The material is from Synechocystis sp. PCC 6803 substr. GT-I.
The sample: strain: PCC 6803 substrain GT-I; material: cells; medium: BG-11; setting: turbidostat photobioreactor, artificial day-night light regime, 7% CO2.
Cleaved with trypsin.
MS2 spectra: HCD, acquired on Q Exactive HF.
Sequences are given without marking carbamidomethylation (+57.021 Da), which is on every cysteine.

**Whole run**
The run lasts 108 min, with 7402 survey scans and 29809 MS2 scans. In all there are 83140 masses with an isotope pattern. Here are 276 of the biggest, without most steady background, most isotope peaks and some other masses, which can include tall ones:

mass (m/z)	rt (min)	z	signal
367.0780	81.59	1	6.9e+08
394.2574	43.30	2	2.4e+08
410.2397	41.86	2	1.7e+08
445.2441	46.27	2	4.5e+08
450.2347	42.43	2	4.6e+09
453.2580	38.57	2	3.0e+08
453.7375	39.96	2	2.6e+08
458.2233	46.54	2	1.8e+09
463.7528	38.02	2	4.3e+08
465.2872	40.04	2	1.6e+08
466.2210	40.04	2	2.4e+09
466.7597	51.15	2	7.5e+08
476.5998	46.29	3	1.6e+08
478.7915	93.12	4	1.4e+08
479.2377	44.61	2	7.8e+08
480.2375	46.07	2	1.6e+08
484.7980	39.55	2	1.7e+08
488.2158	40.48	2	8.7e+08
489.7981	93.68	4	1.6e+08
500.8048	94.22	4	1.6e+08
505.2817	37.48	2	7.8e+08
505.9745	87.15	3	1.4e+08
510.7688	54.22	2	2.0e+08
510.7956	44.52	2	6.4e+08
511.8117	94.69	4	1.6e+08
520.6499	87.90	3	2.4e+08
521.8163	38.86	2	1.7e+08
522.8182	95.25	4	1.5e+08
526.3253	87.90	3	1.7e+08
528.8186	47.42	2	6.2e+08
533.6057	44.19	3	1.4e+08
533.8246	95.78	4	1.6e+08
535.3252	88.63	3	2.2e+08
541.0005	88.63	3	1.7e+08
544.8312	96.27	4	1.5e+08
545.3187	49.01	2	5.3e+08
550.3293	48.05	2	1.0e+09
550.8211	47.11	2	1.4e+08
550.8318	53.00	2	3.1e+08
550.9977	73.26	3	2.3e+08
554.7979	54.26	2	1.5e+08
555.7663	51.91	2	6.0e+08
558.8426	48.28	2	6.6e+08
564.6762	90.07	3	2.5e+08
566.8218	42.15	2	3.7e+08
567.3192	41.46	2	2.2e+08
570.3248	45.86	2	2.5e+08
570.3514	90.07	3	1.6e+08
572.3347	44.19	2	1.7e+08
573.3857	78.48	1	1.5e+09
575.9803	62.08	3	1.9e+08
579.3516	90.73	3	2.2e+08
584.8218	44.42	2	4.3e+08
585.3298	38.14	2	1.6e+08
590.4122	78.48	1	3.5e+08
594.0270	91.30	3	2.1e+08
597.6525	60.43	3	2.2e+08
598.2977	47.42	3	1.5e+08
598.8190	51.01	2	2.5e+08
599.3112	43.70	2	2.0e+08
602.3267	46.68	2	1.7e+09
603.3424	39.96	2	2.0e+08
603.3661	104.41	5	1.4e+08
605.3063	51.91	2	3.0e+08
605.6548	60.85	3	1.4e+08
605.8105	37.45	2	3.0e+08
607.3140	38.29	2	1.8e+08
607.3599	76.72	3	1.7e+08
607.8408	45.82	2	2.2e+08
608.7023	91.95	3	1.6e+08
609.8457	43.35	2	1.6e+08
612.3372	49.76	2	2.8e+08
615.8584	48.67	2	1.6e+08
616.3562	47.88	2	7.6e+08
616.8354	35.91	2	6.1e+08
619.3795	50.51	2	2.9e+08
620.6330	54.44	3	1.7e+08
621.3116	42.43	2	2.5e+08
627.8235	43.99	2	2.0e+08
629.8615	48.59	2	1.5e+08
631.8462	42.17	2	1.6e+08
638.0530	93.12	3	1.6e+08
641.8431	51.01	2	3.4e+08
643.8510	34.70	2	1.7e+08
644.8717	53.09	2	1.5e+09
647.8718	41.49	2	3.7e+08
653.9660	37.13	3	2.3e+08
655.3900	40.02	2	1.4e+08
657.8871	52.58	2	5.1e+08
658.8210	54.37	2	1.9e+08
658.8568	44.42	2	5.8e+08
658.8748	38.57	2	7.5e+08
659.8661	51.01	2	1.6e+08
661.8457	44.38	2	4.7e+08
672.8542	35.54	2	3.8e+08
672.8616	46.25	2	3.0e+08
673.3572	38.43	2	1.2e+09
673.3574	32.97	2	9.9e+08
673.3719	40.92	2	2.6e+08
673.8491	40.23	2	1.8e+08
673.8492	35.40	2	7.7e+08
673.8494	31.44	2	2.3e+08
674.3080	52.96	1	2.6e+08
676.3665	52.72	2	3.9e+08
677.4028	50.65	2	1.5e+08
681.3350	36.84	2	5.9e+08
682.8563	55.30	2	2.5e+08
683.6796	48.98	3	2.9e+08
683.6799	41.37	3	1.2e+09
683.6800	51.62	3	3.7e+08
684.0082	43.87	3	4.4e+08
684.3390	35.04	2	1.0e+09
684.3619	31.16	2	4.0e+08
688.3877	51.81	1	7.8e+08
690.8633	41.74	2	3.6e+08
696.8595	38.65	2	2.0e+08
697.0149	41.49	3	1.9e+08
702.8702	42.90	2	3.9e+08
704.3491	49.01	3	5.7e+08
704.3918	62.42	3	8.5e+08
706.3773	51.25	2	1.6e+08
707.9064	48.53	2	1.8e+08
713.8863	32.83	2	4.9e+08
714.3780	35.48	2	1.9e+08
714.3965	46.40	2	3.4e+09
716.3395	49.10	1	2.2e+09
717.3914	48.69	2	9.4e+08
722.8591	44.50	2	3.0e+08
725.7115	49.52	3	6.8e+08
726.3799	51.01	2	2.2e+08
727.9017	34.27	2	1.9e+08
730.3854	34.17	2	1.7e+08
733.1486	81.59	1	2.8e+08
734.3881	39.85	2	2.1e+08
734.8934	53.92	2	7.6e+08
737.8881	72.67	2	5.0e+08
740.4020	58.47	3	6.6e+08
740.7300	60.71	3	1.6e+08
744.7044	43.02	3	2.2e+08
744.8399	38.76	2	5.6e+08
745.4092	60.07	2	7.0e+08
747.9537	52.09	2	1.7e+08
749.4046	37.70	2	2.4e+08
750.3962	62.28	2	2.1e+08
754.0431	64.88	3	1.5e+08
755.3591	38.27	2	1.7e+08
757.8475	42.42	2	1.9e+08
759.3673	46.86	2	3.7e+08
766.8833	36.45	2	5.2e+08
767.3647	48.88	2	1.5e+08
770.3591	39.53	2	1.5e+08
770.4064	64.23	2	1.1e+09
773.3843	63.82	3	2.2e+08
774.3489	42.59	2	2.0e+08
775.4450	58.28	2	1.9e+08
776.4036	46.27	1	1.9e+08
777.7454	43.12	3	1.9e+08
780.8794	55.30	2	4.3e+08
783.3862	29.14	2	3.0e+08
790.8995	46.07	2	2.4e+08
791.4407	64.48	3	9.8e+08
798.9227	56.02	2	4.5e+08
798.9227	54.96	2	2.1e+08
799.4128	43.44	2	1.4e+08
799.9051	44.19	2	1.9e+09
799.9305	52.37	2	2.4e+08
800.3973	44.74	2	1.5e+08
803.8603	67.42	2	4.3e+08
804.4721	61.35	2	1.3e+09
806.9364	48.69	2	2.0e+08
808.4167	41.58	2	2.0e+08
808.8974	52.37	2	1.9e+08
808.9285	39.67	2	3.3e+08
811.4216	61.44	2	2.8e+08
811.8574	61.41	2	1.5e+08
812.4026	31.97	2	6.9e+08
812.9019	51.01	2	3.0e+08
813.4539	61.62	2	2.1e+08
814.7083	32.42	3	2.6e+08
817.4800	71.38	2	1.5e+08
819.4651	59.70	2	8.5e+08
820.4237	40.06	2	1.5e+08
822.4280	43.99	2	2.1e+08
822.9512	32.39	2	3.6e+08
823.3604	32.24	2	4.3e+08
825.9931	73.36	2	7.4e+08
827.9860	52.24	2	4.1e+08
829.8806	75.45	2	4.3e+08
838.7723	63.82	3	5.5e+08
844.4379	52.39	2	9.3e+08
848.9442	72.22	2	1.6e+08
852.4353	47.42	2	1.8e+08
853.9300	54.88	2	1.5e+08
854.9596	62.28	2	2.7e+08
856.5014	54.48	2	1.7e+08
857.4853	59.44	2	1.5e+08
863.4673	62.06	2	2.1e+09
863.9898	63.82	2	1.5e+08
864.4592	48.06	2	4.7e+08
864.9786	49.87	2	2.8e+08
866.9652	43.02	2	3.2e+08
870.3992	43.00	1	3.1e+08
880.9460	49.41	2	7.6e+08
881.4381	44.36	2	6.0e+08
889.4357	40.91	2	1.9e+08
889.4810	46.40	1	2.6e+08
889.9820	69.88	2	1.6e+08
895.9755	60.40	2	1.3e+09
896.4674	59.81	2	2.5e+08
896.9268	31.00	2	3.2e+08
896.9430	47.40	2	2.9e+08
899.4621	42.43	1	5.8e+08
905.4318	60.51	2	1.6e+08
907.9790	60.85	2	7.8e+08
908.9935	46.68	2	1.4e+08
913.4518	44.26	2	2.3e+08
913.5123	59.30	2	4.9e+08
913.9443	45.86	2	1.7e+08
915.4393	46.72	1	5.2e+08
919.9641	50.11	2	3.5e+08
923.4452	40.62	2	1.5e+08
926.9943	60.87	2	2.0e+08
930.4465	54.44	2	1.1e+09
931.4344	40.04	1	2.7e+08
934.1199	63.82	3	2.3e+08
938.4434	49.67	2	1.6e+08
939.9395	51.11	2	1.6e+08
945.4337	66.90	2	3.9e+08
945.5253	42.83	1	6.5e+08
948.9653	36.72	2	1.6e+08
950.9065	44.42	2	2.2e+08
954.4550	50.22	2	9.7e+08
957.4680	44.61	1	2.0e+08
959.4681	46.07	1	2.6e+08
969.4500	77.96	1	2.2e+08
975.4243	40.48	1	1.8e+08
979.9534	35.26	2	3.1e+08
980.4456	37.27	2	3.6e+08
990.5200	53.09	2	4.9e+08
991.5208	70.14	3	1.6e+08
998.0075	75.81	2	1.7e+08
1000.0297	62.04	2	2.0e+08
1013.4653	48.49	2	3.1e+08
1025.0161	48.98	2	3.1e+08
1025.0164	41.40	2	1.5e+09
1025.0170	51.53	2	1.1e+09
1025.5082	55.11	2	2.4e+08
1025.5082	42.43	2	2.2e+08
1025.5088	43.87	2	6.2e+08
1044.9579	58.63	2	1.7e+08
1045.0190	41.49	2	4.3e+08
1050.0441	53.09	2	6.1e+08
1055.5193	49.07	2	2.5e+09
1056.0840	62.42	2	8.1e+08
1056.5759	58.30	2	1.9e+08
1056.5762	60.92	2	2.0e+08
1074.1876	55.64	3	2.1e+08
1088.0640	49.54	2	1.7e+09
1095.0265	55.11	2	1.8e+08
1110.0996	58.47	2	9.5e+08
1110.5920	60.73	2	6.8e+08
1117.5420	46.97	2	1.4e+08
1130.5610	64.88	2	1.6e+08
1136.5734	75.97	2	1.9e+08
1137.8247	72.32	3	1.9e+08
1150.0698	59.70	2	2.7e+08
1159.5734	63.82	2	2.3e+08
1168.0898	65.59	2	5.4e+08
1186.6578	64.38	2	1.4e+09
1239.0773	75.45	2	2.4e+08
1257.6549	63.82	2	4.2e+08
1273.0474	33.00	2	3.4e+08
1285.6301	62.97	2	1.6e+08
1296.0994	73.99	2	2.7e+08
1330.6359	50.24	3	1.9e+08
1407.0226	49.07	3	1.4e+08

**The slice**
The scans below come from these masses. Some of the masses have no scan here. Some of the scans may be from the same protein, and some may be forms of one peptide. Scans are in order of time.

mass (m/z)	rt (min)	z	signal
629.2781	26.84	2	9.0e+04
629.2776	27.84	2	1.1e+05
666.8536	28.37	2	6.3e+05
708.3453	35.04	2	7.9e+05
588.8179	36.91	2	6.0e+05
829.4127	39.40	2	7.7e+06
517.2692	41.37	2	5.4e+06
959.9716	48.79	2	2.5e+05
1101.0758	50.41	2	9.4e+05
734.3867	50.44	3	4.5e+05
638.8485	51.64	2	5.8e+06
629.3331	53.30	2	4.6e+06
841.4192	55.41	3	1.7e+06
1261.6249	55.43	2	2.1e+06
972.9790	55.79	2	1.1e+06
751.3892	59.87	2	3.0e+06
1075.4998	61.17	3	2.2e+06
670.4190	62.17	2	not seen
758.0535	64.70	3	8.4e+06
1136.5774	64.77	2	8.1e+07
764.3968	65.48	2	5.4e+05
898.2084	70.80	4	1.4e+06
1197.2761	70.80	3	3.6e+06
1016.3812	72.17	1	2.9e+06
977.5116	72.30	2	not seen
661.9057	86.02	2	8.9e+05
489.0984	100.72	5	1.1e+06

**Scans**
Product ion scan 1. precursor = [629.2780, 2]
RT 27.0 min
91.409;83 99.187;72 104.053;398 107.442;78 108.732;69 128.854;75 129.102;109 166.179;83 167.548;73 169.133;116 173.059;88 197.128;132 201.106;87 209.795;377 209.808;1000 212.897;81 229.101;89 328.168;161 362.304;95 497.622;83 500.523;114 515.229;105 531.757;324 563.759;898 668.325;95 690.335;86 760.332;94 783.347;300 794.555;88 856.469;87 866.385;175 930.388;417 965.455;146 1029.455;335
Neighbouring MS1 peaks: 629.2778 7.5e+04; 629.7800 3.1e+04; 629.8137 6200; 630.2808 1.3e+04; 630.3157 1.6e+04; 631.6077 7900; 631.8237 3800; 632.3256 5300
Call: MPVM[+15.9949]DGYEATK, probability 99%
Source protein: Circadian input-output histidine kinase CikA (sll1672, P72791)
Ion assignments:
- 563.759: y10++
- 930.388: y8
- 104.053: imm M
- 1029.455: y9
- 531.757: y10-CH4SO++
- 783.347: y7
- 866.385: y8-CH4SO
- 328.168: b3
- 965.455: y9-CH4SO
- 197.128: int. PV
- 169.133: int. PV-CO
- 129.102: y1-H2O
- 515.229: y9++
- 668.325: y6
- 229.101: b2
- 201.106: a2

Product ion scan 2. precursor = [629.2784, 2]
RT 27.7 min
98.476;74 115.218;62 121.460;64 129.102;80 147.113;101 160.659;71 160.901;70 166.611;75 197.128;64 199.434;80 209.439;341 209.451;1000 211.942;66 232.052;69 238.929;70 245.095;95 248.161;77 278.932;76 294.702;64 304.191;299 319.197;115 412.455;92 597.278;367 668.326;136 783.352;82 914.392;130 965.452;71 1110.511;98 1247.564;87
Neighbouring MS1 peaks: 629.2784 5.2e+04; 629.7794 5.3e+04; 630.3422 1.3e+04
Call: M[+15.9949]PVMDGYEATK, probability 99%
Source protein: Circadian input-output histidine kinase CikA (sll1672, P72791)
Ion assignments:
- 597.278: precursor-CH4SO++
- 668.326: y6
- 914.392: y8
- 319.197: y3
- 147.113: y1
- 1110.511: y10
- 245.095: b2
- 783.352: y7
- 129.102: y1-H2O
- 248.161: y2

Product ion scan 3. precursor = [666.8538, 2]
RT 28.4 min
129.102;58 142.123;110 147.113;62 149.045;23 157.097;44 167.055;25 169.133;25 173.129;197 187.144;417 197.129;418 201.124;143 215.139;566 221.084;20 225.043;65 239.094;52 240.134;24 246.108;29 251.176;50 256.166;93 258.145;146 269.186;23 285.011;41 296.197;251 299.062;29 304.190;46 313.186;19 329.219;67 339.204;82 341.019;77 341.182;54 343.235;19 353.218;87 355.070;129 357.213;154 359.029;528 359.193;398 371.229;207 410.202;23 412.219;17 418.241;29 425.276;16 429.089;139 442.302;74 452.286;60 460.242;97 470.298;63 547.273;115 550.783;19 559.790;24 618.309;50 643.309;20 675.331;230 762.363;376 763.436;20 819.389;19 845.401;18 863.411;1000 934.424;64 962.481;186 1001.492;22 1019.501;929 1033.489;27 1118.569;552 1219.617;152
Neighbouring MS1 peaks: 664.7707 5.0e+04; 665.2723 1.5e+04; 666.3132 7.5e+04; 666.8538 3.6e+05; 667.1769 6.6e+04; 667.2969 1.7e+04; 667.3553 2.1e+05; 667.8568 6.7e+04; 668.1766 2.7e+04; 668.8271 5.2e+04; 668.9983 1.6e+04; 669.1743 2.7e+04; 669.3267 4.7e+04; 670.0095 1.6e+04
Call: ITVGVTSGASTPDK, probability 99%
Source protein: 4-hydroxy-3-methylbut-2-enyl diphosphate reductase (ispH, Q55643)
Ion assignments:
- 863.411: y9
- 1019.501: y11
- 215.139: b2
- 1118.569: y12
- 197.129: b2-H2O
- 187.144: a2
- 359.193: y3
- 762.363: y8
- 296.197: b3-H2O
- 675.331: y7
- 371.229: b4
- 173.129: int. TV-CO
- 962.481: y10
- 357.213: int. TVGV
- 1219.617: y13
- 258.145: int. TVG
- 201.124: int. TV
- 547.273: y5
- 460.242: y4
- 256.166: int. VGV
- 353.218: b4-H2O
- 442.302: a5
- 470.298: b5
- 147.113: y1
- 452.286: b5-H2O
- 129.102: y1-H2O
- 341.182: y3-H2O
- 618.309: y6
- 157.097: int. VG
- 246.108: int. TSG
- 240.134: int. TVG-H2O
- 559.790: y12++
- 1001.492: y11-H2O
- 550.783: y12-H2O++
- 343.235: a4
- 845.401: y9-H2O

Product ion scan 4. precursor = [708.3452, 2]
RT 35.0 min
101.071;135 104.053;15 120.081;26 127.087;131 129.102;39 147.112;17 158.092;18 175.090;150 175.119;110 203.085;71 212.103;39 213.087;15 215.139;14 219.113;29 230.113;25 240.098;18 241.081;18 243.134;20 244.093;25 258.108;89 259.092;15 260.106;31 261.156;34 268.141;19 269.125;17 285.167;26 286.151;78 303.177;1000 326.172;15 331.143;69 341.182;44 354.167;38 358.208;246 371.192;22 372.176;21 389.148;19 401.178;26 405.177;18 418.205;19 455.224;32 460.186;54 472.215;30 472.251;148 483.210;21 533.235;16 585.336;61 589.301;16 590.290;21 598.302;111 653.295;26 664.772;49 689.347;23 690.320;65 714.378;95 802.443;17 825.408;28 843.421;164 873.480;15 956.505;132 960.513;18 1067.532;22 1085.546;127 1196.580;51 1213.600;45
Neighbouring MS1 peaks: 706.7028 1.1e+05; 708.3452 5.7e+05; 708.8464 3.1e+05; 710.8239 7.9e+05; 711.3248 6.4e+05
Call: AMQELEEINPNK, probability 99%
Source protein: Spore maturation protein B (sll1677, P72784)
Ion assignments:
- 358.208: y3
- 843.421: y7
- 175.090: a2
- 472.251: y4
- 101.071: imm Q
- 956.505: y8
- 1085.546: y9
- 598.302: y10-H2O++
- 714.378: y6
- 258.108: int. QE
- 203.085: b2
- 331.143: b3
- 585.336: y5
- 460.186: b4
- 1196.580: y10-NH3
- 1213.600: y10
- 341.182: y3-NH3
- 212.103: int. NP
- 129.102: y1-H2O
- 354.167: int. ELE-H2O
- 261.156: y2
- 455.224: y4-NH3
- 260.106: int. MQ
- 825.408: y7-H2O
- 230.113: int. QE-CO
- 1067.532: y9-H2O
- 371.192: int. QEL
- 372.176: int. ELE
- 243.134: int. EL
- 389.148: int. MQE
- 241.081: int. EE-H2O
- 240.098: int. QE-H2O
- 147.112: y1
- 259.092: int. EE
- 104.053: imm M
- 215.139: int. EL-CO

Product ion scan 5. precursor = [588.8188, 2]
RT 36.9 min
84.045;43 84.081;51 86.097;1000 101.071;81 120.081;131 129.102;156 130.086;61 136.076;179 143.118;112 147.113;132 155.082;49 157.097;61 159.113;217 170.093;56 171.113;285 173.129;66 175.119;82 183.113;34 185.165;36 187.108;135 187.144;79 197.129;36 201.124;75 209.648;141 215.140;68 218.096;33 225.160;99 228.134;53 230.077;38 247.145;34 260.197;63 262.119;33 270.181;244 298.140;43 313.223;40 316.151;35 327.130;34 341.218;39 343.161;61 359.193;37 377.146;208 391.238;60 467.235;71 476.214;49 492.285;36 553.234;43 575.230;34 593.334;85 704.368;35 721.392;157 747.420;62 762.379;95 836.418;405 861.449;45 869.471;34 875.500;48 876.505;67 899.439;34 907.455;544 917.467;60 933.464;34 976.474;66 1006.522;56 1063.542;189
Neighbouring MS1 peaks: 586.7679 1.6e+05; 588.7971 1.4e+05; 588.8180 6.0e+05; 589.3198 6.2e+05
Call: LGVAN[+0.9840]QTTMLK, probability 99%
Source protein: 4-hydroxy-3-methylbut-2-enyl diphosphate reductase (ispH, Q55643)
Ion assignments:
- 86.097: imm L/I
- 907.455: y8
- 836.418: y7
- 171.113: b2
- 270.181: b3
- 1063.542: y10
- 721.392: y6
- 129.102: y1-H2O
- 147.113: y1
- 143.118: a2
- 593.334: y5
- 101.071: imm Q
- 260.197: y2
- 343.161: int. GVAN[+0.9840]
- 130.086: y1-NH3
- 157.097: int. GV
- 391.238: y3
- 1006.522: y9
- 228.134: int. GVA
- 84.081: imm K-NH3
- 84.045: imm Q-NH3
- 313.223: a4
- 341.218: b4
- 492.285: y4
- 704.368: y6-NH3

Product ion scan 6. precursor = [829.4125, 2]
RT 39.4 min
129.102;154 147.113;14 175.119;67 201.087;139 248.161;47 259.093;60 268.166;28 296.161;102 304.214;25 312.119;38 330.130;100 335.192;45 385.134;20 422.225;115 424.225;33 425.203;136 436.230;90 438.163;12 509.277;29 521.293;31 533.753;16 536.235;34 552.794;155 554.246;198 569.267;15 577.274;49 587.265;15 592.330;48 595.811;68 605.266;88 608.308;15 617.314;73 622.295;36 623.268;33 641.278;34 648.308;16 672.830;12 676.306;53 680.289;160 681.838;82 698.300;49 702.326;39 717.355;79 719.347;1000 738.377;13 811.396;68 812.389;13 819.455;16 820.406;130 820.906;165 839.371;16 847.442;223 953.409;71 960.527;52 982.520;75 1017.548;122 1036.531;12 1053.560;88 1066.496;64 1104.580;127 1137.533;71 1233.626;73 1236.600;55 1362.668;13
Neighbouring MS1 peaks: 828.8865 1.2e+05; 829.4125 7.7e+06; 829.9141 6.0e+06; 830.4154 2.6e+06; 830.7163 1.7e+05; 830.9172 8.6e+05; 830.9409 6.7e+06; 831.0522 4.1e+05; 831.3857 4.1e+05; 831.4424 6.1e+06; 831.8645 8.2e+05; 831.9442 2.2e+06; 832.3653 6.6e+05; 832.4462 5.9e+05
Call: [-17.0265]-QIAEESGLKPGEFNR, probability 99%
Source protein: Slr1218 protein (slr1218, P73461)
Ion assignments:
- 719.347: y6
- 847.442: y7
- 554.246: b5
- 820.906: precursor-NH3++
- 680.289: b7-H2O
- 552.794: y10++
- 201.087: int. AE
- 425.203: b4
- 820.406: precursor-H2O++
- 1104.580: y10
- 1017.548: y9
- 296.161: b3
- 330.130: int. AEE
- 436.230: y3
- 605.266: y5-NH3
- 681.838: y12++
- 717.355: y13++
- 617.314: y11++
- 1233.626: y11
- 175.119: y1
- 259.093: int. EE
- 960.527: y8
- 698.300: b7
- 702.326: y6-NH3
- 312.119: int. AEE-H2O
- 622.295: y5
- 641.278: b6
- 536.235: b5-H2O
- 424.225: y7++
- 623.268: b6-H2O
- 509.277: y9++
- 268.166: a3
- 608.308: y11-H2O++
- 1362.668: y12
- 1036.531: b10
- 672.830: y12-H2O++

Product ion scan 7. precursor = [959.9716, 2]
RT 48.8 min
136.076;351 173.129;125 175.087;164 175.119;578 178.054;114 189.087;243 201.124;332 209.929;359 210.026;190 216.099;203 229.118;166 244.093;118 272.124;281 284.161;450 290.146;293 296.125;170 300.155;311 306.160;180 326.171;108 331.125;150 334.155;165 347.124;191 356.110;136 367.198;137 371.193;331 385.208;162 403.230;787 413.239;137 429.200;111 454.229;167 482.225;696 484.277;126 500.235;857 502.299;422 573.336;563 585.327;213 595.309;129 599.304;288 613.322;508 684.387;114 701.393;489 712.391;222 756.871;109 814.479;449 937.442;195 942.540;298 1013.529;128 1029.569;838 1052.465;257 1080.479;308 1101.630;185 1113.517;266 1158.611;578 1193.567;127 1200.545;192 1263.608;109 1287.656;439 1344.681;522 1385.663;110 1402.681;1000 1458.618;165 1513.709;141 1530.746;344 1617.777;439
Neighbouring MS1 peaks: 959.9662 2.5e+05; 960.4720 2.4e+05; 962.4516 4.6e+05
Call: TSLSQDEESQLQAVLDR, probability 99%
Source protein: Sll1106 protein (sll1106, P74720)
Ion assignments:
- 1402.681: y12
- 500.235: b5-NH3
- 1029.569: y9
- 403.230: y3
- 175.119: y1
- 1158.611: y10
- 573.336: y5
- 701.393: y6
- 284.161: b3-H2O
- 814.479: y7
- 1617.777: y14
- 1287.656: y11
- 502.299: y4
- 1530.746: y13
- 201.124: int. SL
- 371.193: b4-H2O
- 942.540: y8
- 290.146: y2
- 189.087: b2
- 216.099: int. SQ
- 1200.545: b11-H2O
- 229.118: int. LD
- 331.125: int. SQD
- 1513.709: y13-NH3
- 173.129: int. SL-CO
- 244.093: int. QD
- 1385.663: y12-NH3
- 756.871: y13-H2O++

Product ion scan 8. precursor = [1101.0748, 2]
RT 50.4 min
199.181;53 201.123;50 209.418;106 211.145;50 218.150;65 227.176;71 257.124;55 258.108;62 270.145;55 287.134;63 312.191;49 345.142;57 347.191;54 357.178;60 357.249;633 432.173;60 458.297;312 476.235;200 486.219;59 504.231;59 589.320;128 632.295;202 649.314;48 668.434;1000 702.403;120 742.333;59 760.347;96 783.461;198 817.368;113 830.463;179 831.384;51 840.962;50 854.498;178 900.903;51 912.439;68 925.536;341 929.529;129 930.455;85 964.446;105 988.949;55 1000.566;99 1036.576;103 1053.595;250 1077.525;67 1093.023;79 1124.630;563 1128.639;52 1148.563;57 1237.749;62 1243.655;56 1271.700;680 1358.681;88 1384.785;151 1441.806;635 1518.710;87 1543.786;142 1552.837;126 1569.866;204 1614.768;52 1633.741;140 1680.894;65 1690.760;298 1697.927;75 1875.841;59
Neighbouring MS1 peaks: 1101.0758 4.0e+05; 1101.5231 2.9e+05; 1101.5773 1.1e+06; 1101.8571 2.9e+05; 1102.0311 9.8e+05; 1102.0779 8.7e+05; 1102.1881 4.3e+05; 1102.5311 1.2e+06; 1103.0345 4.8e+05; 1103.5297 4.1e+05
Call: VTSSEQQGLFAQAADPITPLK, probability 99%
Source protein: Uncharacterized protein (sll7043, Q6ZEF5)
Ion assignments:
- 668.434: y6
- 1271.700: y12
- 1441.806: y14
- 357.249: y3
- 1124.630: y11
- 925.536: y9
- 458.297: y4
- 1053.595: y10
- 1569.866: y15
- 632.295: b6
- 476.235: a5
- 783.461: y7
- 854.498: y8
- 1384.785: y13
- 1552.837: y15-NH3
- 817.368: b8
- 1036.576: y10-NH3
- 760.347: b7
- 930.455: b9
- 1697.927: y16
- 912.439: b9-H2O
- 1077.525: b10
- 1680.894: y16-NH3
- 258.108: int. EQ
- 357.178: b4-H2O
- 432.173: int. SSEQ
- 486.219: b5-H2O
- 742.333: b7-H2O
- 504.231: b5
- 345.142: int. SEQ
- 1148.563: b11
- 257.124: int. QQ
- 270.145: b3-H2O
- 211.145: int. PI
- 201.123: b2
- 312.191: int. PIT

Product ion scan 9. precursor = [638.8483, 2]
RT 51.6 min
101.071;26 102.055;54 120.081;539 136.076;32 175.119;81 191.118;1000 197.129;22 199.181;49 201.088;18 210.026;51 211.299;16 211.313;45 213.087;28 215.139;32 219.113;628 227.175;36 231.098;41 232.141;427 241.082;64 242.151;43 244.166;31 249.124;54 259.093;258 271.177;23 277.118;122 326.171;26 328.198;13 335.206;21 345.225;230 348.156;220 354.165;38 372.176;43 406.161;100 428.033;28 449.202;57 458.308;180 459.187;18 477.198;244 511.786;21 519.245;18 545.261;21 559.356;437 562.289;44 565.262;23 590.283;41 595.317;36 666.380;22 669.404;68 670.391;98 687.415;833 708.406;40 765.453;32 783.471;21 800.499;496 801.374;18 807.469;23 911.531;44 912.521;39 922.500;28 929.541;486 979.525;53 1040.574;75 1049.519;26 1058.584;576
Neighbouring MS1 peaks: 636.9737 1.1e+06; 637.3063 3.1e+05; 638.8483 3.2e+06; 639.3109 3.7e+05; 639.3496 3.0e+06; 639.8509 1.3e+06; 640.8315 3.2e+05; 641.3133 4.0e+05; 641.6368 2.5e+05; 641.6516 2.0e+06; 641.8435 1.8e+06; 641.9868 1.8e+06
Call: AFEEIQTLIGR, probability 99%
Source protein: Slr1218 protein (slr1218, P73461)
Ion assignments:
- 191.118: a2
- 687.415: y6
- 219.113: b2
- 1058.584: y9
- 120.081: imm F
- 800.499: y7
- 929.541: y8
- 559.356: y5
- 232.141: y2
- 259.093: int. EE
- 477.198: b4
- 345.225: y3
- 348.156: b3
- 458.308: y4
- 277.118: int. FE
- 406.161: int. FEE
- 670.391: y6-NH3
- 175.119: y1
- 1040.574: y9-H2O
- 669.404: y6-H2O
- 241.082: int. EE-H2O
- 449.202: a4
- 102.055: imm E
- 249.124: int. FE-CO
- 199.181: int. LI-CO
- 911.531: y8-H2O
- 562.289: a5
- 372.176: int. EEI
- 242.151: int. IQ
- 231.098: int. EE-CO
- 590.283: b5
- 912.521: y8-NH3
- 354.165: int. EEI-H2O
- 227.175: int. LI
- 215.139: int. TL
- 101.071: imm Q
- 271.177: y5-H2O++
- 197.129: int. TL-H2O
- 783.471: y7-NH3
- 335.206: y6-H2O++
- 801.374: b7-H2O
- 459.187: b4-H2O
- 519.245: int. FEEI
- 328.198: y3-NH3
Another precursor seems to contribute: AGGLGDVIYGLSR, 2+, precursor 639.35. Ions: y5 595.317, y6 708.406, y7 807.469, y8 922.500, y9 979.525

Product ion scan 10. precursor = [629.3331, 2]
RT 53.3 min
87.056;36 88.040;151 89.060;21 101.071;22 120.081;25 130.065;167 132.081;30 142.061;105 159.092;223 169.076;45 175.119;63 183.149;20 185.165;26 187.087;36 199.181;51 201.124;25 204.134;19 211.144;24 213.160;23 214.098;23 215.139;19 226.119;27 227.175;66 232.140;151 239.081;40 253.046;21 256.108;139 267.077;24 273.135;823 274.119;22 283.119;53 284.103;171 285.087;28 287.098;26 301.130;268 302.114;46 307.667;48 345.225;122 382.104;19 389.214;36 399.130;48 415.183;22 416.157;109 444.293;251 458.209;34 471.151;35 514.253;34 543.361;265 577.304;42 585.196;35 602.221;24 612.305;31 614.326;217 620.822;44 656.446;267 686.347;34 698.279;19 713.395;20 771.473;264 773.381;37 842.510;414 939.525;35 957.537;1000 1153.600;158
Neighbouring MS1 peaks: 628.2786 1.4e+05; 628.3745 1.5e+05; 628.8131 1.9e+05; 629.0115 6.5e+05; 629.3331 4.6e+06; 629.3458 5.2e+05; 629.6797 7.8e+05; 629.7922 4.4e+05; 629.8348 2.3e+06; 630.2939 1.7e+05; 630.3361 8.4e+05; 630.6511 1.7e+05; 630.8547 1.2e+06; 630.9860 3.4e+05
Call: NWDADLVVLGR, probability 99%
Source protein: Universal stress protein Sll1388 (sll1388, P74148)
Ion assignments:
- 957.537: y9
- 273.135: a2
- 842.510: y8
- 301.130: b2
- 656.446: y6
- 543.361: y5
- 771.473: y7
- 444.293: y4
- 159.092: imm W
- 284.103: b2-NH3
- 232.140: y2
- 88.040: imm D
- 345.225: y3
- 416.157: b3
- 175.119: y1
- 283.119: b2-H2O
- 399.130: b3-NH3
- 302.114: int. WD
- 620.822: precursor-NH3++
- 87.056: a1
- 585.196: b5-NH3
- 939.525: y9-H2O
- 185.165: int. LV-CO
- 602.221: b5
- 213.160: int. LV
- 274.119: int. WD-CO
- 415.183: int. DADL
- 698.279: b6-NH3

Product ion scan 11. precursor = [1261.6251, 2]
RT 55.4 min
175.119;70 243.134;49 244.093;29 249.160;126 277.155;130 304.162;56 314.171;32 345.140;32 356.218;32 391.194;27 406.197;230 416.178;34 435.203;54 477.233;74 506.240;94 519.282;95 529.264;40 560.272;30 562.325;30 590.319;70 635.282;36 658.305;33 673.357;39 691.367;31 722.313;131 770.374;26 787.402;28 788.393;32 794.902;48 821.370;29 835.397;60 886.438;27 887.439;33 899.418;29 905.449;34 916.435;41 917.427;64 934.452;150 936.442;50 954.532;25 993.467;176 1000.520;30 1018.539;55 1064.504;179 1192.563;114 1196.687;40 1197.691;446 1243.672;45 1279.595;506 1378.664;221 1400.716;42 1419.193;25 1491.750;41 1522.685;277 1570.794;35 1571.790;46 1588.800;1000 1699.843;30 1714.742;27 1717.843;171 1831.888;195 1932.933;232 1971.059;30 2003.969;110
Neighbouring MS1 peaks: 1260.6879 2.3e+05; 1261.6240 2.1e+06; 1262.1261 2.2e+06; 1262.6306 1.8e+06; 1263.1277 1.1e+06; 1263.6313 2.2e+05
Call: YIELATNEPIVSQAGTLSEAMER, probability 99%
Source protein: Uncharacterized protein (sll7043, Q6ZEF5)
Ion assignments:
- 1588.800: y15
- 1279.595: y12
- 1932.933: y18
- 406.197: b3
- 1378.664: y13
- 1831.888: y17
- 1064.504: y10
- 993.467: y9
- 1717.843: y16
- 934.452: b8
- 722.313: y6
- 277.155: b2
- 249.160: a2
- 1192.563: y11
- 2003.969: y19
- 519.282: b4
- 506.240: y4
- 590.319: b5
- 175.119: y1
- 917.427: b8-NH3
- 835.397: y7
- 304.162: y2
- 435.203: y3
- 936.442: y8
- 243.134: int. IE
- 794.902: y15++
- 1571.790: y15-H2O M+1
- 1491.750: y14
- 673.357: b6-H2O
- 635.282: y5
- 1570.794: y15-H2O
- 416.178: int. ATNE
- 356.218: int. IEL
- 314.171: int. ELA
- 345.140: int. TNE
- 691.367: b6
- 562.325: a5
- 1699.843: y16-H2O
- 244.093: int. NE
- 787.402: b7-H2O

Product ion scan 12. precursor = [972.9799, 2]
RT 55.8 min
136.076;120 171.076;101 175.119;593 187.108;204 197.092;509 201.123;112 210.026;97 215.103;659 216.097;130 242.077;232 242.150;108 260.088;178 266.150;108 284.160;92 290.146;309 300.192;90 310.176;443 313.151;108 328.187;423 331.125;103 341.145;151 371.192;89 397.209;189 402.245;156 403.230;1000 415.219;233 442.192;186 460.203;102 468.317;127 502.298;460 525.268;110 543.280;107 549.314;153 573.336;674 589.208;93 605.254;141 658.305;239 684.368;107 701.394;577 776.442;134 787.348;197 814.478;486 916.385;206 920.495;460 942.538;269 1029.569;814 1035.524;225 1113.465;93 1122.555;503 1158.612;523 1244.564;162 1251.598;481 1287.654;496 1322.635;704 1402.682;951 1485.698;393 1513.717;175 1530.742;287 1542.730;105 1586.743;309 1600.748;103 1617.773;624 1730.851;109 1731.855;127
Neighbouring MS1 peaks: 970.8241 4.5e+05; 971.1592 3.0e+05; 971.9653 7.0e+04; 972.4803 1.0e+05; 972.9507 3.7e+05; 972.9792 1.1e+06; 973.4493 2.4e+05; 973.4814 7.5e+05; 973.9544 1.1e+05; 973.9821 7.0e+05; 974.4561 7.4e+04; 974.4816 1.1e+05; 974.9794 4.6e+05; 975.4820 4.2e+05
Compared with scan 7, this peptide measures about 26.02 Da heavier. Recurring here: scan 7's y7, y8, y9, y10, y11, y12, y13 and y14. Moved by the same mass: that scan's b2 to 215.103.
Call: [+26.0157]-TSLSQDEESQLQAVLDR, probability 80% / another sequence or form, probability 20%
Source protein: Sll1106 protein (sll1106, P74720), if the peptide is right
Ion assignments:
- 403.230: y3
- 1402.682: y12
- 1029.569: y9
- 573.336: y5
- 215.103: b2
- 1617.773: y14
- 175.119: y1
- 701.394: y6
- 1158.612: y10
- 197.092: b2-H2O
- 1287.654: y11
- 814.478: y7
- 502.298: y4
- 310.176: b3-H2O
- 328.187: b3
- 290.146: y2
- 1530.742: y13
- 942.538: y8
- 658.305: b6
- 415.219: b4
- 916.385: b8
- 187.108: a2
- 787.348: b7
- 397.209: b4-H2O
- 1513.717: y13-NH3
- 1244.564: b11
- 216.097: int. SQ
- 1731.855: y15 M+1
- 201.123: int. SL
- 525.268: b5-H2O
- 1730.851: y15
- 242.150: int. QL
- 543.280: b5
- 684.368: y6-NH3
- 1542.730: b14
- 331.125: int. SQD
- 1600.748: y14-NH3
- 1113.465: b10-H2O
- 300.192: a3

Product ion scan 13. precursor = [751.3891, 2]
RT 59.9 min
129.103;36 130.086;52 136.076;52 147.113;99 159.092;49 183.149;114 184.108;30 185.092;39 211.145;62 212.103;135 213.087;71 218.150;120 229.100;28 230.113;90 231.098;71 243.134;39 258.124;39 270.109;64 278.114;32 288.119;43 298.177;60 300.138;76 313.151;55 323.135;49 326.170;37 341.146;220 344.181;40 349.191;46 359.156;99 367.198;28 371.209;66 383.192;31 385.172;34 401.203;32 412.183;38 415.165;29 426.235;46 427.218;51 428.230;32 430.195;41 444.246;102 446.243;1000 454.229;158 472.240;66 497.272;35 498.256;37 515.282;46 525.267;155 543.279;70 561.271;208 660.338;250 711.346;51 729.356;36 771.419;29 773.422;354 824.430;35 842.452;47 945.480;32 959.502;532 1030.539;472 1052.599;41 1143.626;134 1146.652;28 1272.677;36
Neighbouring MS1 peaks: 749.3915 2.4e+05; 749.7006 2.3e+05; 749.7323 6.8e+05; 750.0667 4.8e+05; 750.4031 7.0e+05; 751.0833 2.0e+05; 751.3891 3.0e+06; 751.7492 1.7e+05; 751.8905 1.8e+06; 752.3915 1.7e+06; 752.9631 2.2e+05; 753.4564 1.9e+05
Call: AGTELAWLVDPMAK, probability 99%
Source protein: Sll0007 protein (sll0007, Q55678)
Ion assignments:
- 446.243: y4
- 959.502: y8
- 1030.539: y9
- 773.422: y7
- 660.338: y6
- 341.146: b4-H2O
- 561.271: y5
- 454.229: b5-H2O
- 525.267: b6-H2O
- 212.103: b3-H2O
- 1143.626: y10
- 218.150: y2
- 444.246: a5
- 147.113: y1
- 359.156: b4
- 230.113: b3
- 300.138: int. PMA
- 231.098: int. TE
- 213.087: int. DP
- 543.279: b6
- 371.209: int. LAW
- 472.240: b5
- 270.109: int. GTE-H2O
- 130.086: y1-NH3
- 711.346: b7-H2O
- 159.092: imm W
- 349.191: y3
- 515.282: a6
- 288.119: int. GTE
- 344.181: int. TEL
- 258.124: int. AW
- 185.092: int. DP-CO
- 243.134: int. EL
- 326.170: int. TEL-H2O
- 129.103: y1-H2O
- 729.356: b7
- 1272.677: y11
- 824.430: b8-H2O
- 428.230: y4-H2O
- 401.203: int. GTEL
- 415.165: int. DPMA
- 229.100: int. PM

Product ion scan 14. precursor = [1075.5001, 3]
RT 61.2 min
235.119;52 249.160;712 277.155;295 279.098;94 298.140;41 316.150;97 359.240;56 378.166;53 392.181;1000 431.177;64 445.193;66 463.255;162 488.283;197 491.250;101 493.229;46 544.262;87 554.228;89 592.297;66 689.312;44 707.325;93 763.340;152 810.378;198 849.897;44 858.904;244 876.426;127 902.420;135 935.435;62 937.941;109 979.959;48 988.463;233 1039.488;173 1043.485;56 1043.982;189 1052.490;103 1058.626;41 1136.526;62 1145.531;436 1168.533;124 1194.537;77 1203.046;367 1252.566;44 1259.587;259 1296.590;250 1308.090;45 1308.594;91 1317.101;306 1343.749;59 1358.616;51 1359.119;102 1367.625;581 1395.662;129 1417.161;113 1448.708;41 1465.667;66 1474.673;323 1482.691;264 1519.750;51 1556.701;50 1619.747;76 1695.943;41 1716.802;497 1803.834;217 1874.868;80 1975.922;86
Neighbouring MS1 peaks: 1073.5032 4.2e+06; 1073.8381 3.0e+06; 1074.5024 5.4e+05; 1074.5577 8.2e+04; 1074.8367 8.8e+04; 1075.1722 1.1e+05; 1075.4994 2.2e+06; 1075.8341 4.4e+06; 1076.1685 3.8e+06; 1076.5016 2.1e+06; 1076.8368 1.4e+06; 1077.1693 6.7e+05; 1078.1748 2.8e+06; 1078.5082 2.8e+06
Call: LYDVTDLDWQTASPHSVQEYLCDELAR, probability 99%
Source protein: Sll0185 protein (sll0185, Q55770)
Ion assignments:
- 392.181: b3
- 249.160: a2
- 1367.625: y23++
- 1716.802: y14
- 1145.531: y19++
- 1203.046: y20++
- 1474.673: y25++
- 1317.101: y22++
- 277.155: b2
- 1482.691: y12
- 1259.587: y21++
- 1296.590: y10
- 858.904: y14++
- 988.463: y17++
- 1803.834: y15
- 810.378: y13++
- 488.283: y4
- 1043.982: y18-NH3++
- 1039.488: y8
- 463.255: a4
- 763.340: y6
- 902.420: y15++
- 1395.662: y11
- 876.426: y7
- 1168.533: y9
- 1417.161: y24++
- 937.941: y16++
- 1052.490: y18++
- 1359.119: y23-NH3++
- 491.250: b4
- 316.150: int. DVT
- 279.098: int. YD
- 707.325: b6
- 1308.594: y22-NH3++
- 1975.922: y17
- 1874.868: y16
- 1194.537: y20-NH3++
- 1619.747: y13
- 592.297: b5
- 1465.667: y12-NH3
- 445.193: int. TDLD
- 431.177: int. DVTD
- 1136.526: y19-H2O++
- 935.435: b8
- 1043.485: y18-H2O++
- 359.240: y3
- 378.166: int. YDV
- 235.119: int. PH
- 1358.616: y23-H2O++
- 1308.090: y22-H2O++
- 689.312: b6-H2O
- 849.897: y14-H2O++
- 298.140: int. DVT-H2O

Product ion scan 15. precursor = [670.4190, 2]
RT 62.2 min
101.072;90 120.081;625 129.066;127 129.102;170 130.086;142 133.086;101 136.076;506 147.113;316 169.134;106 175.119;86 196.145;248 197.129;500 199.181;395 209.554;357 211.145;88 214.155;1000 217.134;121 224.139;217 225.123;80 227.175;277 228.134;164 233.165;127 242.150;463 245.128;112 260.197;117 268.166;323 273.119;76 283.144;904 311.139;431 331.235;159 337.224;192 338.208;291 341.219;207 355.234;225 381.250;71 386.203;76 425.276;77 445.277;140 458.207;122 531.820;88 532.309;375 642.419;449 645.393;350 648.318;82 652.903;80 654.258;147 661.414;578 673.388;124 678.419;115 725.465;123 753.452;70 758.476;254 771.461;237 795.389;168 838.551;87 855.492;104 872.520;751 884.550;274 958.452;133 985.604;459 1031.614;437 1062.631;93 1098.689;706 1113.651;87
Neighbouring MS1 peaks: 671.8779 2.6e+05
Call: QILLNLLSNAIK, probability 99%
Source protein: Circadian input-output histidine kinase CikA (sll1672, P72791)
Ion assignments:
- 214.155: a2
- 872.520: y8
- 1098.689: y10
- 661.414: precursor-H2O++
- 242.150: b2
- 985.604: y9
- 199.181: int. IL-CO
- 532.309: y5
- 645.393: y6
- 147.113: y1
- 338.208: b3-NH3
- 227.175: int. IL
- 758.476: y7
- 355.234: b3
- 224.139: b2-H2O
- 341.219: int. LLN
- 337.224: b3-H2O
- 129.102: y1-H2O
- 228.134: int. LN
- 331.235: y3
- 130.086: y1-NH3
- 445.277: y4
- 260.197: y2
- 678.419: b6-NH3
- 855.492: y8-NH3
- 1062.631: b10-H2O
- 101.072: a1
- 225.123: b2-NH3
- 386.203: int. LSNA
- 273.119: int. SNA

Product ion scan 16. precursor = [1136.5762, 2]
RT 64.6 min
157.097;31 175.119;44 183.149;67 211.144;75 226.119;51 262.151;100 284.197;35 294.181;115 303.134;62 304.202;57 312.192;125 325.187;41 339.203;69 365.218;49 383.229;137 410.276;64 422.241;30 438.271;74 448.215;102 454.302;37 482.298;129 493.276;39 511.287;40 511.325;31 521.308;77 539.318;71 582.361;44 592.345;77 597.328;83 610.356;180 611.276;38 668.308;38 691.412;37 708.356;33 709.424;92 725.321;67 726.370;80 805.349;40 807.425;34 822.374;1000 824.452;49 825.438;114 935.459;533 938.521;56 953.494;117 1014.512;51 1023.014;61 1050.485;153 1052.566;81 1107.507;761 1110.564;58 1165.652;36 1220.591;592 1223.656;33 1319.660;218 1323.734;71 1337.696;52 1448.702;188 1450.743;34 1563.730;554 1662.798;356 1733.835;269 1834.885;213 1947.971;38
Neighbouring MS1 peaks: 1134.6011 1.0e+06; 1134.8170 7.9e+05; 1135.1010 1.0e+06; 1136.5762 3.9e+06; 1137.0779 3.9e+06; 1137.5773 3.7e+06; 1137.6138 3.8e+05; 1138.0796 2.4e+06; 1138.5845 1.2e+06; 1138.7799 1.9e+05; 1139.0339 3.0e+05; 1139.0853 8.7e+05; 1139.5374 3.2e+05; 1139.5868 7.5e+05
Call: VGAPLTAVDEVLGDLPGGYGESR, probability 99%
Source protein: Sll0185 protein (sll0185, Q55770)
Ion assignments:
- 822.374: y8
- 1107.507: y11
- 1220.591: y12
- 1563.730: y15
- 935.459: y9
- 1662.798: y16
- 1733.835: y17
- 1319.660: y13
- 1834.885: y18
- 1448.702: y14
- 610.356: b7
- 1050.485: y10
- 383.229: int. APLT
- 482.298: int. PLTAV
- 312.192: int. PLT
- 953.494: b10
- 294.181: int. PLT-H2O
- 448.215: y4
- 262.151: y2
- 709.424: b8
- 597.328: int. PLTAVD
- 1052.566: b11
- 592.345: b7-H2O
- 521.308: b6-H2O
- 211.144: int. PL
- 438.271: b5
- 539.318: b6
- 339.203: int. GAPL
- 183.149: int. PL-CO
- 725.321: y7
- 410.276: a5
- 1023.014: y20++
- 1337.696: b14
- 226.119: int. GAP
- 824.452: b9
- 582.361: a7
- 175.119: y1
- 325.187: b4
- 805.349: y8-NH3
- 1947.971: y19
- 611.276: y5
- 691.412: b8-H2O
- 1165.652: b12
- 157.097: b2
- 511.325: a6

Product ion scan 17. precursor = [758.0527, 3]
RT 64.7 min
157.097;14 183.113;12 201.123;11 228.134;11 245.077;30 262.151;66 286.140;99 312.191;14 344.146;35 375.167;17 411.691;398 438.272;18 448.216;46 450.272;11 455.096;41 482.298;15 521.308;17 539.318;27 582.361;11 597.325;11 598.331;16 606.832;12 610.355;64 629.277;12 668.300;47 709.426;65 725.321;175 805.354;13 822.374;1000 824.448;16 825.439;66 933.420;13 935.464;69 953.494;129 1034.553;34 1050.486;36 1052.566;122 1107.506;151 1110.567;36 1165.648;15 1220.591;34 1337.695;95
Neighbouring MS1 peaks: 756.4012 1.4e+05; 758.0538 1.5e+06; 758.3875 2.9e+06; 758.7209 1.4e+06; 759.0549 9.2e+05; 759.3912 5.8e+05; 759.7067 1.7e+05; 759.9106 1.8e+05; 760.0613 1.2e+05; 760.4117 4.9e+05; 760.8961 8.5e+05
The same neutral mass as scan 16, in a different charge state and at about the same time. Shared peaks include that scan's y2, y4, y7, y8, y9, y10, y11 and y12.
Call: VGAPLTAVDEVLGDLPGGYGESR, probability 99%
Source protein: Sll0185 protein (sll0185, Q55770)
Ion assignments:
- 822.374: y8
- 411.691: y8++
- 725.321: y7
- 1107.506: y11
- 953.494: b10
- 1052.566: b11
- 286.140: int. AVD
- 1337.695: b14
- 935.464: y9
- 262.151: y2
- 709.426: b8
- 610.355: b7
- 668.300: y6
- 448.216: y4
- 1050.486: y10
- 344.146: int. VDE
- 1220.591: y12
- 1034.553: b11-H2O
- 245.077: int. DE
- 539.318: b6
- 438.272: b5
- 521.308: b6-H2O
- 375.167: int. PGGY
- 824.448: b9
- 482.298: int. PLTAV
- 1165.648: b12
- 157.097: b2
- 312.191: int. PLT
- 805.354: y8-NH3
- 228.134: b3
- 597.325: int. PLTAVD
- 582.361: a7

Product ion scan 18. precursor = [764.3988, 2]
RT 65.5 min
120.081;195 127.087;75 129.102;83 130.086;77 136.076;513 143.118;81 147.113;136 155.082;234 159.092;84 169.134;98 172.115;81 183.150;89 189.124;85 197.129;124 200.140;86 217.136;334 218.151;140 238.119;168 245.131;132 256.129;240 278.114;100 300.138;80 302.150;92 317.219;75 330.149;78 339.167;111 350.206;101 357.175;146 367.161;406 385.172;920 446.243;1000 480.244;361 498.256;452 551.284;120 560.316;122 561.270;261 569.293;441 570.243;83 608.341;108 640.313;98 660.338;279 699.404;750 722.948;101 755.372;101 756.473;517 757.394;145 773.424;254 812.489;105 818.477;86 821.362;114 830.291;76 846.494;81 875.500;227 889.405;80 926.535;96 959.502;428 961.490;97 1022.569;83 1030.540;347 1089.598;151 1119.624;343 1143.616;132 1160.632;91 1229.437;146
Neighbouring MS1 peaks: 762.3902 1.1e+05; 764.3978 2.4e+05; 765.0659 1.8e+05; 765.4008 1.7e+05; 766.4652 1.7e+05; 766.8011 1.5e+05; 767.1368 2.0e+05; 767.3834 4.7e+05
Against scan 13, this peptide measures about 26.02 Da heavier. Recurring here: scan 13's y2, y4, y5, y6, y7, y8, y9 and y10. Moved by the same mass: scan 13's b3 to 256.129, b4 to 385.172, b5 to 498.256, b6 to 569.293, b7 to 755.372.
Call: [+26.0157]-AGTELAWLVDPMAK, probability 90%
Source protein: Sll0007 protein (sll0007, Q55678)
Ion assignments:
- 446.243: y4
- 385.172: b4
- 498.256: b5
- 569.293: b6
- 959.502: y8
- 367.161: b4-H2O
- 480.244: b5-H2O
- 1030.540: y9
- 660.338: y6
- 561.270: y5
- 773.424: y7
- 256.129: b3
- 155.082: b2
- 238.119: b3-H2O
- 357.175: a4
- 218.151: y2
- 147.113: y1
- 1143.616: y10
- 551.284: b6-H2O
- 755.372: b7
- 200.140: y2-H2O
- 159.092: imm W
- 129.102: y1-H2O
- 300.138: int. PMA
- 130.086: y1-NH3
- 127.087: a2

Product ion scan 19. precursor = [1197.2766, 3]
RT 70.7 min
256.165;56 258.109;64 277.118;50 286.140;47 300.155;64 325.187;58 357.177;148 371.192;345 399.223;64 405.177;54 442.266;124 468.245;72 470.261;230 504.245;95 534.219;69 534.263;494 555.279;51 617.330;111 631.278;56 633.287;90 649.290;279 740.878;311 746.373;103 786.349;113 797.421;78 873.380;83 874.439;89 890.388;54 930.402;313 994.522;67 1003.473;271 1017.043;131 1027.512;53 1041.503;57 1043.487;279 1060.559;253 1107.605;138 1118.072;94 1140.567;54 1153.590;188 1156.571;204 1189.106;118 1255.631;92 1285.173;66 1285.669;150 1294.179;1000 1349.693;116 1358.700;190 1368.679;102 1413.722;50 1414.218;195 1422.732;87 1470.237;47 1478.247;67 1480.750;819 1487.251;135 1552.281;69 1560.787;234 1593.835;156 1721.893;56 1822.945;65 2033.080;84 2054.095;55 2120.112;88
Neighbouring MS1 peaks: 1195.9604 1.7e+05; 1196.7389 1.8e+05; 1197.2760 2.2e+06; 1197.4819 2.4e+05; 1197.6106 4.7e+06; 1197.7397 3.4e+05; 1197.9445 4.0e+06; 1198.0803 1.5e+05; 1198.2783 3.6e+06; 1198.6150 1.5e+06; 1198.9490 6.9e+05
Call: AALDVFEQEPLAADSPLTQLPQVILGSHN[+0.9840]GSNTR, probability 99%
Source protein: D-isomer specific 2-hydroxyacid dehydrogenase family (slr2123, P73990)
Ion assignments:
- 1294.179: y25++
- 1480.750: y14
- 534.263: y5
- 371.192: b4
- 930.402: y9
- 740.878: y14++
- 649.290: y6
- 1043.487: y10
- 1003.473: b9
- 1060.559: y20++
- 1560.787: y29++
- 470.261: b5
- 1156.571: y11
- 1414.218: y27-NH3++
- 1358.700: y26++
- 1153.590: y22++
- 1593.835: y15
- 1285.669: y25-NH3++
- 1487.251: y28++
- 1017.043: y19++
- 442.266: a5
- 1189.106: y23++
- 1349.693: y26-H2O++
- 786.349: y7
- 617.330: b6
- 746.373: b7
- 504.245: int. VFEQ
- 1118.072: y21++
- 1255.631: y12
- 2120.112: y20
- 1422.732: y27++
- 2033.080: y19
- 873.380: y8
- 797.421: y15++
- 468.245: int. QEPL
- 1552.281: y29-NH3++
- 534.219: int. FEQE
- 1478.247: y28-H2O++
- 1285.173: y25-H2O++
- 1822.945: y17
- 258.109: int. EQ
- 300.155: int. ALD
- 399.223: int. ALDV
- 325.187: int. PQV
- 256.165: b3
- 1721.893: y16
- 631.278: y6-H2O
- 405.177: int. FEQ
- 555.279: int. PLAADS
- 277.118: int. FE
- 1413.722: y27-H2O++

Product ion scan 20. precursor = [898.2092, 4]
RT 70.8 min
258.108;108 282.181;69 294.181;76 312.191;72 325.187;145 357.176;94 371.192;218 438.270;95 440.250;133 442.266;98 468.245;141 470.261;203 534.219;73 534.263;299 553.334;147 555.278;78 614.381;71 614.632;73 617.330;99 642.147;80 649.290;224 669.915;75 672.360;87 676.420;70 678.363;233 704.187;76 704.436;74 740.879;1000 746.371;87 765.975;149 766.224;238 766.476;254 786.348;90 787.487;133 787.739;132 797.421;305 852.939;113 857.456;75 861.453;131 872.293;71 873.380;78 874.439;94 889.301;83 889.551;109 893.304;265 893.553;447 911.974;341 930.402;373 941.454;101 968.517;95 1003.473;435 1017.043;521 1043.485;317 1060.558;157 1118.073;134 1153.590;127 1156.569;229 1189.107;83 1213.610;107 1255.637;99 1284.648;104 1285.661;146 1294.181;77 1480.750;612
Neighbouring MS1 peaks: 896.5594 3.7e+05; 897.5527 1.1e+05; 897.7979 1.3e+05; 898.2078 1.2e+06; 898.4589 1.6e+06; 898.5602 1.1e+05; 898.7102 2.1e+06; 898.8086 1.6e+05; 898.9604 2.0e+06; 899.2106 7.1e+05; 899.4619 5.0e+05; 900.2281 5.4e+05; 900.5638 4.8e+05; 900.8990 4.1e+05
Same neutral mass as scan 19, at another charge and at about the same time. Recurring here: that scan's y14++, y15++, y19++, y20++, y21++, y22++, y23++ and y25++.
Call: AALDVFEQEPLAADSPLTQLPQVILGSHN[+0.9840]GSNTR, probability 98%
Source protein: D-isomer specific 2-hydroxyacid dehydrogenase family (slr2123, P73990)
Ion assignments:
- 740.879: y14++
- 1480.750: y14
- 1017.043: y19++
- 1003.473: b9
- 930.402: y9
- 911.974: y17++
- 1043.485: y10
- 797.421: y15++
- 534.263: y5
- 678.363: y19+++
- 1156.569: y11
- 649.290: y6
- 371.192: b4
- 470.261: b5
- 1060.558: y20++
- 553.334: int. PLTQL
- 1285.661: y25-NH3++
- 325.187: int. PQV
- 468.245: int. QEPL
- 1118.073: y21++
- 440.250: int. PLTQ
- 861.453: y16++
- 1153.590: y22++
- 852.939: y16-NH3++
- 258.108: int. EQ
- 1213.610: b11
- 1284.648: b12
- 617.330: b6
- 1255.637: y12
- 442.266: a5
- 968.517: y18++
- 438.270: int. LPQV
- 874.439: b8
- 786.348: y7
- 746.371: b7
- 1189.107: y23++
- 555.278: int. PLAADS
- 873.380: y8
- 1294.181: y25++
- 294.181: int. PLT-H2O
- 534.219: int. FEQE
- 312.191: int. PLT
- 282.181: int. PLA

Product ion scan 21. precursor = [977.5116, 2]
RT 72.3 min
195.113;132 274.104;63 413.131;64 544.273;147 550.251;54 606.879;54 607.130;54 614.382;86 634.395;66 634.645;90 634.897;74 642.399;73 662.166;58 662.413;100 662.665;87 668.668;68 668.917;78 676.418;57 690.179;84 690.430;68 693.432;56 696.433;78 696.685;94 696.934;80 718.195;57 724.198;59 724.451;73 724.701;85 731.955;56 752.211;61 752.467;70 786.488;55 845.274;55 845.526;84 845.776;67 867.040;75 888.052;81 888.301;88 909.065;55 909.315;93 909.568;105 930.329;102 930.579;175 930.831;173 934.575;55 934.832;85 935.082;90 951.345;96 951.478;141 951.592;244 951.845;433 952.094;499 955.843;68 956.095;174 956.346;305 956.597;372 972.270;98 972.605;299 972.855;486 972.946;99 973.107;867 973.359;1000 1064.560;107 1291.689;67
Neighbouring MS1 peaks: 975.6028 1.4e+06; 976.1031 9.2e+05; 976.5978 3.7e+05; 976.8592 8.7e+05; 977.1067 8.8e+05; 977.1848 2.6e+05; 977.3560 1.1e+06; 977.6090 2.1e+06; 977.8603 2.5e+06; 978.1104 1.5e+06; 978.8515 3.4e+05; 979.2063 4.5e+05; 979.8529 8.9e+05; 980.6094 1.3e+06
Call: no reliable match

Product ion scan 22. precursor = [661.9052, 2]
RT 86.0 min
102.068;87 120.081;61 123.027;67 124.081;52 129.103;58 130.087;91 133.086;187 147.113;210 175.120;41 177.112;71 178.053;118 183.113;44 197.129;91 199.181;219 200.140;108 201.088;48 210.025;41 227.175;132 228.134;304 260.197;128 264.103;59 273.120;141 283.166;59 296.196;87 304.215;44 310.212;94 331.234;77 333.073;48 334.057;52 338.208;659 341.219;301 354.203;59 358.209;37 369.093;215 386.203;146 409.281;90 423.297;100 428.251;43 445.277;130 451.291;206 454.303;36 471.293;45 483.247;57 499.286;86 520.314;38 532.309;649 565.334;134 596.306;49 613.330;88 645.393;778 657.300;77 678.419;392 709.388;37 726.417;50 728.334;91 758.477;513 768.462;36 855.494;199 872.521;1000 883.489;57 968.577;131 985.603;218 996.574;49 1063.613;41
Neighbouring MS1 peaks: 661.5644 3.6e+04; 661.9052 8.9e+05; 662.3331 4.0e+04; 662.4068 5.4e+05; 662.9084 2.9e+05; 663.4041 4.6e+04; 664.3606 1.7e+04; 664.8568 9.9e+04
Relative to scan 15, the neutral mass is about 17.03 Da lighter. The peaks in common include that scan's y2, y3, y4, y5, y6, y7, y8 and y9. Moved by the same mass: that scan's b3 to 338.208.
Call: [-17.0265]-QILLNLLSNAIK, probability 99%
Source protein: Circadian input-output histidine kinase CikA (sll1672, P72791)
Ion assignments:
- 872.521: y8
- 645.393: y6
- 338.208: b3
- 532.309: y5
- 758.477: y7
- 678.419: b6
- 228.134: int. LN
- 341.219: int. LLN
- 199.181: int. IL-CO
- 985.603: y9
- 147.113: y1
- 451.291: b4
- 855.494: y8-NH3
- 386.203: int. LSNA
- 273.120: int. SNA
- 565.334: b5
- 227.175: int. IL
- 968.577: y9-NH3
- 445.277: y4
- 260.197: y2
- 200.140: int. LN-CO
- 423.297: a4
- 310.212: a3
- 197.129: a2
- 130.087: y1-NH3
- 331.234: y3
- 129.103: y1-H2O
- 428.251: y4-NH3
- 1063.613: b10
- 454.303: int. ILLN

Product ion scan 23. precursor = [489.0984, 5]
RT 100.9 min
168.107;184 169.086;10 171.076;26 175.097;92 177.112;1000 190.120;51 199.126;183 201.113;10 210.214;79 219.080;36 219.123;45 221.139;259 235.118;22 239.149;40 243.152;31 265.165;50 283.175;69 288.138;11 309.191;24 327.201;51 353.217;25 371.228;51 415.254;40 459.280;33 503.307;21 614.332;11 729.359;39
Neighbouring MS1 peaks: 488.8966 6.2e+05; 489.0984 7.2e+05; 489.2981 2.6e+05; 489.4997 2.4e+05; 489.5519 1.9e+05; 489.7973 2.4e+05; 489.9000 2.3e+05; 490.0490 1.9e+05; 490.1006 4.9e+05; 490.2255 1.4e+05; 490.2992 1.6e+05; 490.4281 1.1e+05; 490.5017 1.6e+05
Call: unknown

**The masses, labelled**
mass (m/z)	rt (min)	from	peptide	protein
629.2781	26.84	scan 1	MPVM[+15.9949]DGYEATK	Circadian input-output histidine kinase CikA (P72791)
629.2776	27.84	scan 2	M[+15.9949]PVMDGYEATK	Circadian input-output histidine kinase CikA (P72791)
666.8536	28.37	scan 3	ITVGVTSGASTPDK	ispH
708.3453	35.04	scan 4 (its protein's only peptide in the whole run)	AMQELEEINPNK	Spore maturation protein B (P72784) (rests on one peptide)
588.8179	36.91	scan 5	LGVAN[+0.9840]QTTMLK	ispH
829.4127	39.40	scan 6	[-17.0265]-QIAEESGLKPGEFNR	Slr1218 protein (P73461)
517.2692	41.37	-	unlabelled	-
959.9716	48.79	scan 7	TSLSQDEESQLQAVLDR	Sll1106 protein (P74720)
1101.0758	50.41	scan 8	VTSSEQQGLFAQAADPITPLK	Uncharacterized protein (Q6ZEF5)
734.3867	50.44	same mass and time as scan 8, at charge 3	VTSSEQQGLFAQAADPITPLK	Uncharacterized protein (Q6ZEF5)
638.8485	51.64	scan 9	AFEEIQTLIGR	Slr1218 protein (P73461)
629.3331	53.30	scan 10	NWDADLVVLGR	sll1388
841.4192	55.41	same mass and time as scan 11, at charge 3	YIELATNEPIVSQAGTLSEAMER	Uncharacterized protein (Q6ZEF5)
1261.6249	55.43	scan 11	YIELATNEPIVSQAGTLSEAMER	Uncharacterized protein (Q6ZEF5)
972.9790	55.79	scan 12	[+26.0157]-TSLSQDEESQLQAVLDR (uncertain)	Sll1106 protein (P74720), if the peptide is right
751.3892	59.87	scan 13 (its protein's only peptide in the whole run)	AGTELAWLVDPMAK	Sll0007 protein (Q55678) (rests on one peptide)
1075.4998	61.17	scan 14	LYDVTDLDWQTASPHSVQEYLCDELAR	Sll0185 protein (Q55770)
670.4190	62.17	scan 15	QILLNLLSNAIK	Circadian input-output histidine kinase CikA (P72791)
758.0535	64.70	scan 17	VGAPLTAVDEVLGDLPGGYGESR	Sll0185 protein (Q55770)
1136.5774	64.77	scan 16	VGAPLTAVDEVLGDLPGGYGESR	Sll0185 protein (Q55770)
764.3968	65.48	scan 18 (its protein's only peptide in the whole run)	[+26.0157]-AGTELAWLVDPMAK	Sll0007 protein (Q55678) (rests on one peptide)
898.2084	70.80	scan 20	AALDVFEQEPLAADSPLTQLPQVILGSHN[+0.9840]GSNTR	D-isomer specific 2-hydroxyacid dehydrogenase family (P73990)
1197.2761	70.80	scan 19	AALDVFEQEPLAADSPLTQLPQVILGSHN[+0.9840]GSNTR	D-isomer specific 2-hydroxyacid dehydrogenase family (P73990)
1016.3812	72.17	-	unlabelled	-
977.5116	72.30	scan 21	unlabelled	-
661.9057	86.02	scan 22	[-17.0265]-QILLNLLSNAIK	Circadian input-output histidine kinase CikA (P72791)
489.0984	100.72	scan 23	unlabelled	-

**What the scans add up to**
- Scans 1, 2, 15 and 22: 2 peptides of Circadian input-output histidine kinase CikA (sll1672, P72791). These scans cover residues 484-495 and 683-693 of its 834 residues.
- Scans 3 and 5: 2 peptides of 4-hydroxy-3-methylbut-2-enyl diphosphate reductase (ispH, Q55643). These scans cover residues 217-227 and 343-356 of its 379 residues.
- Scans 6 and 9: 2 peptides of Slr1218 protein (slr1218, P73461). These scans cover residues 77-87 and 120-134 of its 158 residues.
- Scans 8 and 11: 2 peptides of Uncharacterized protein (sll7043, Q6ZEF5). These scans cover residues 12-32 and 106-128 of its 194 residues.
- Scans 14, 16 and 17: 2 peptides of Sll0185 protein (sll0185, Q55770). These scans cover residues 80-102 and 139-165 of its 419 residues.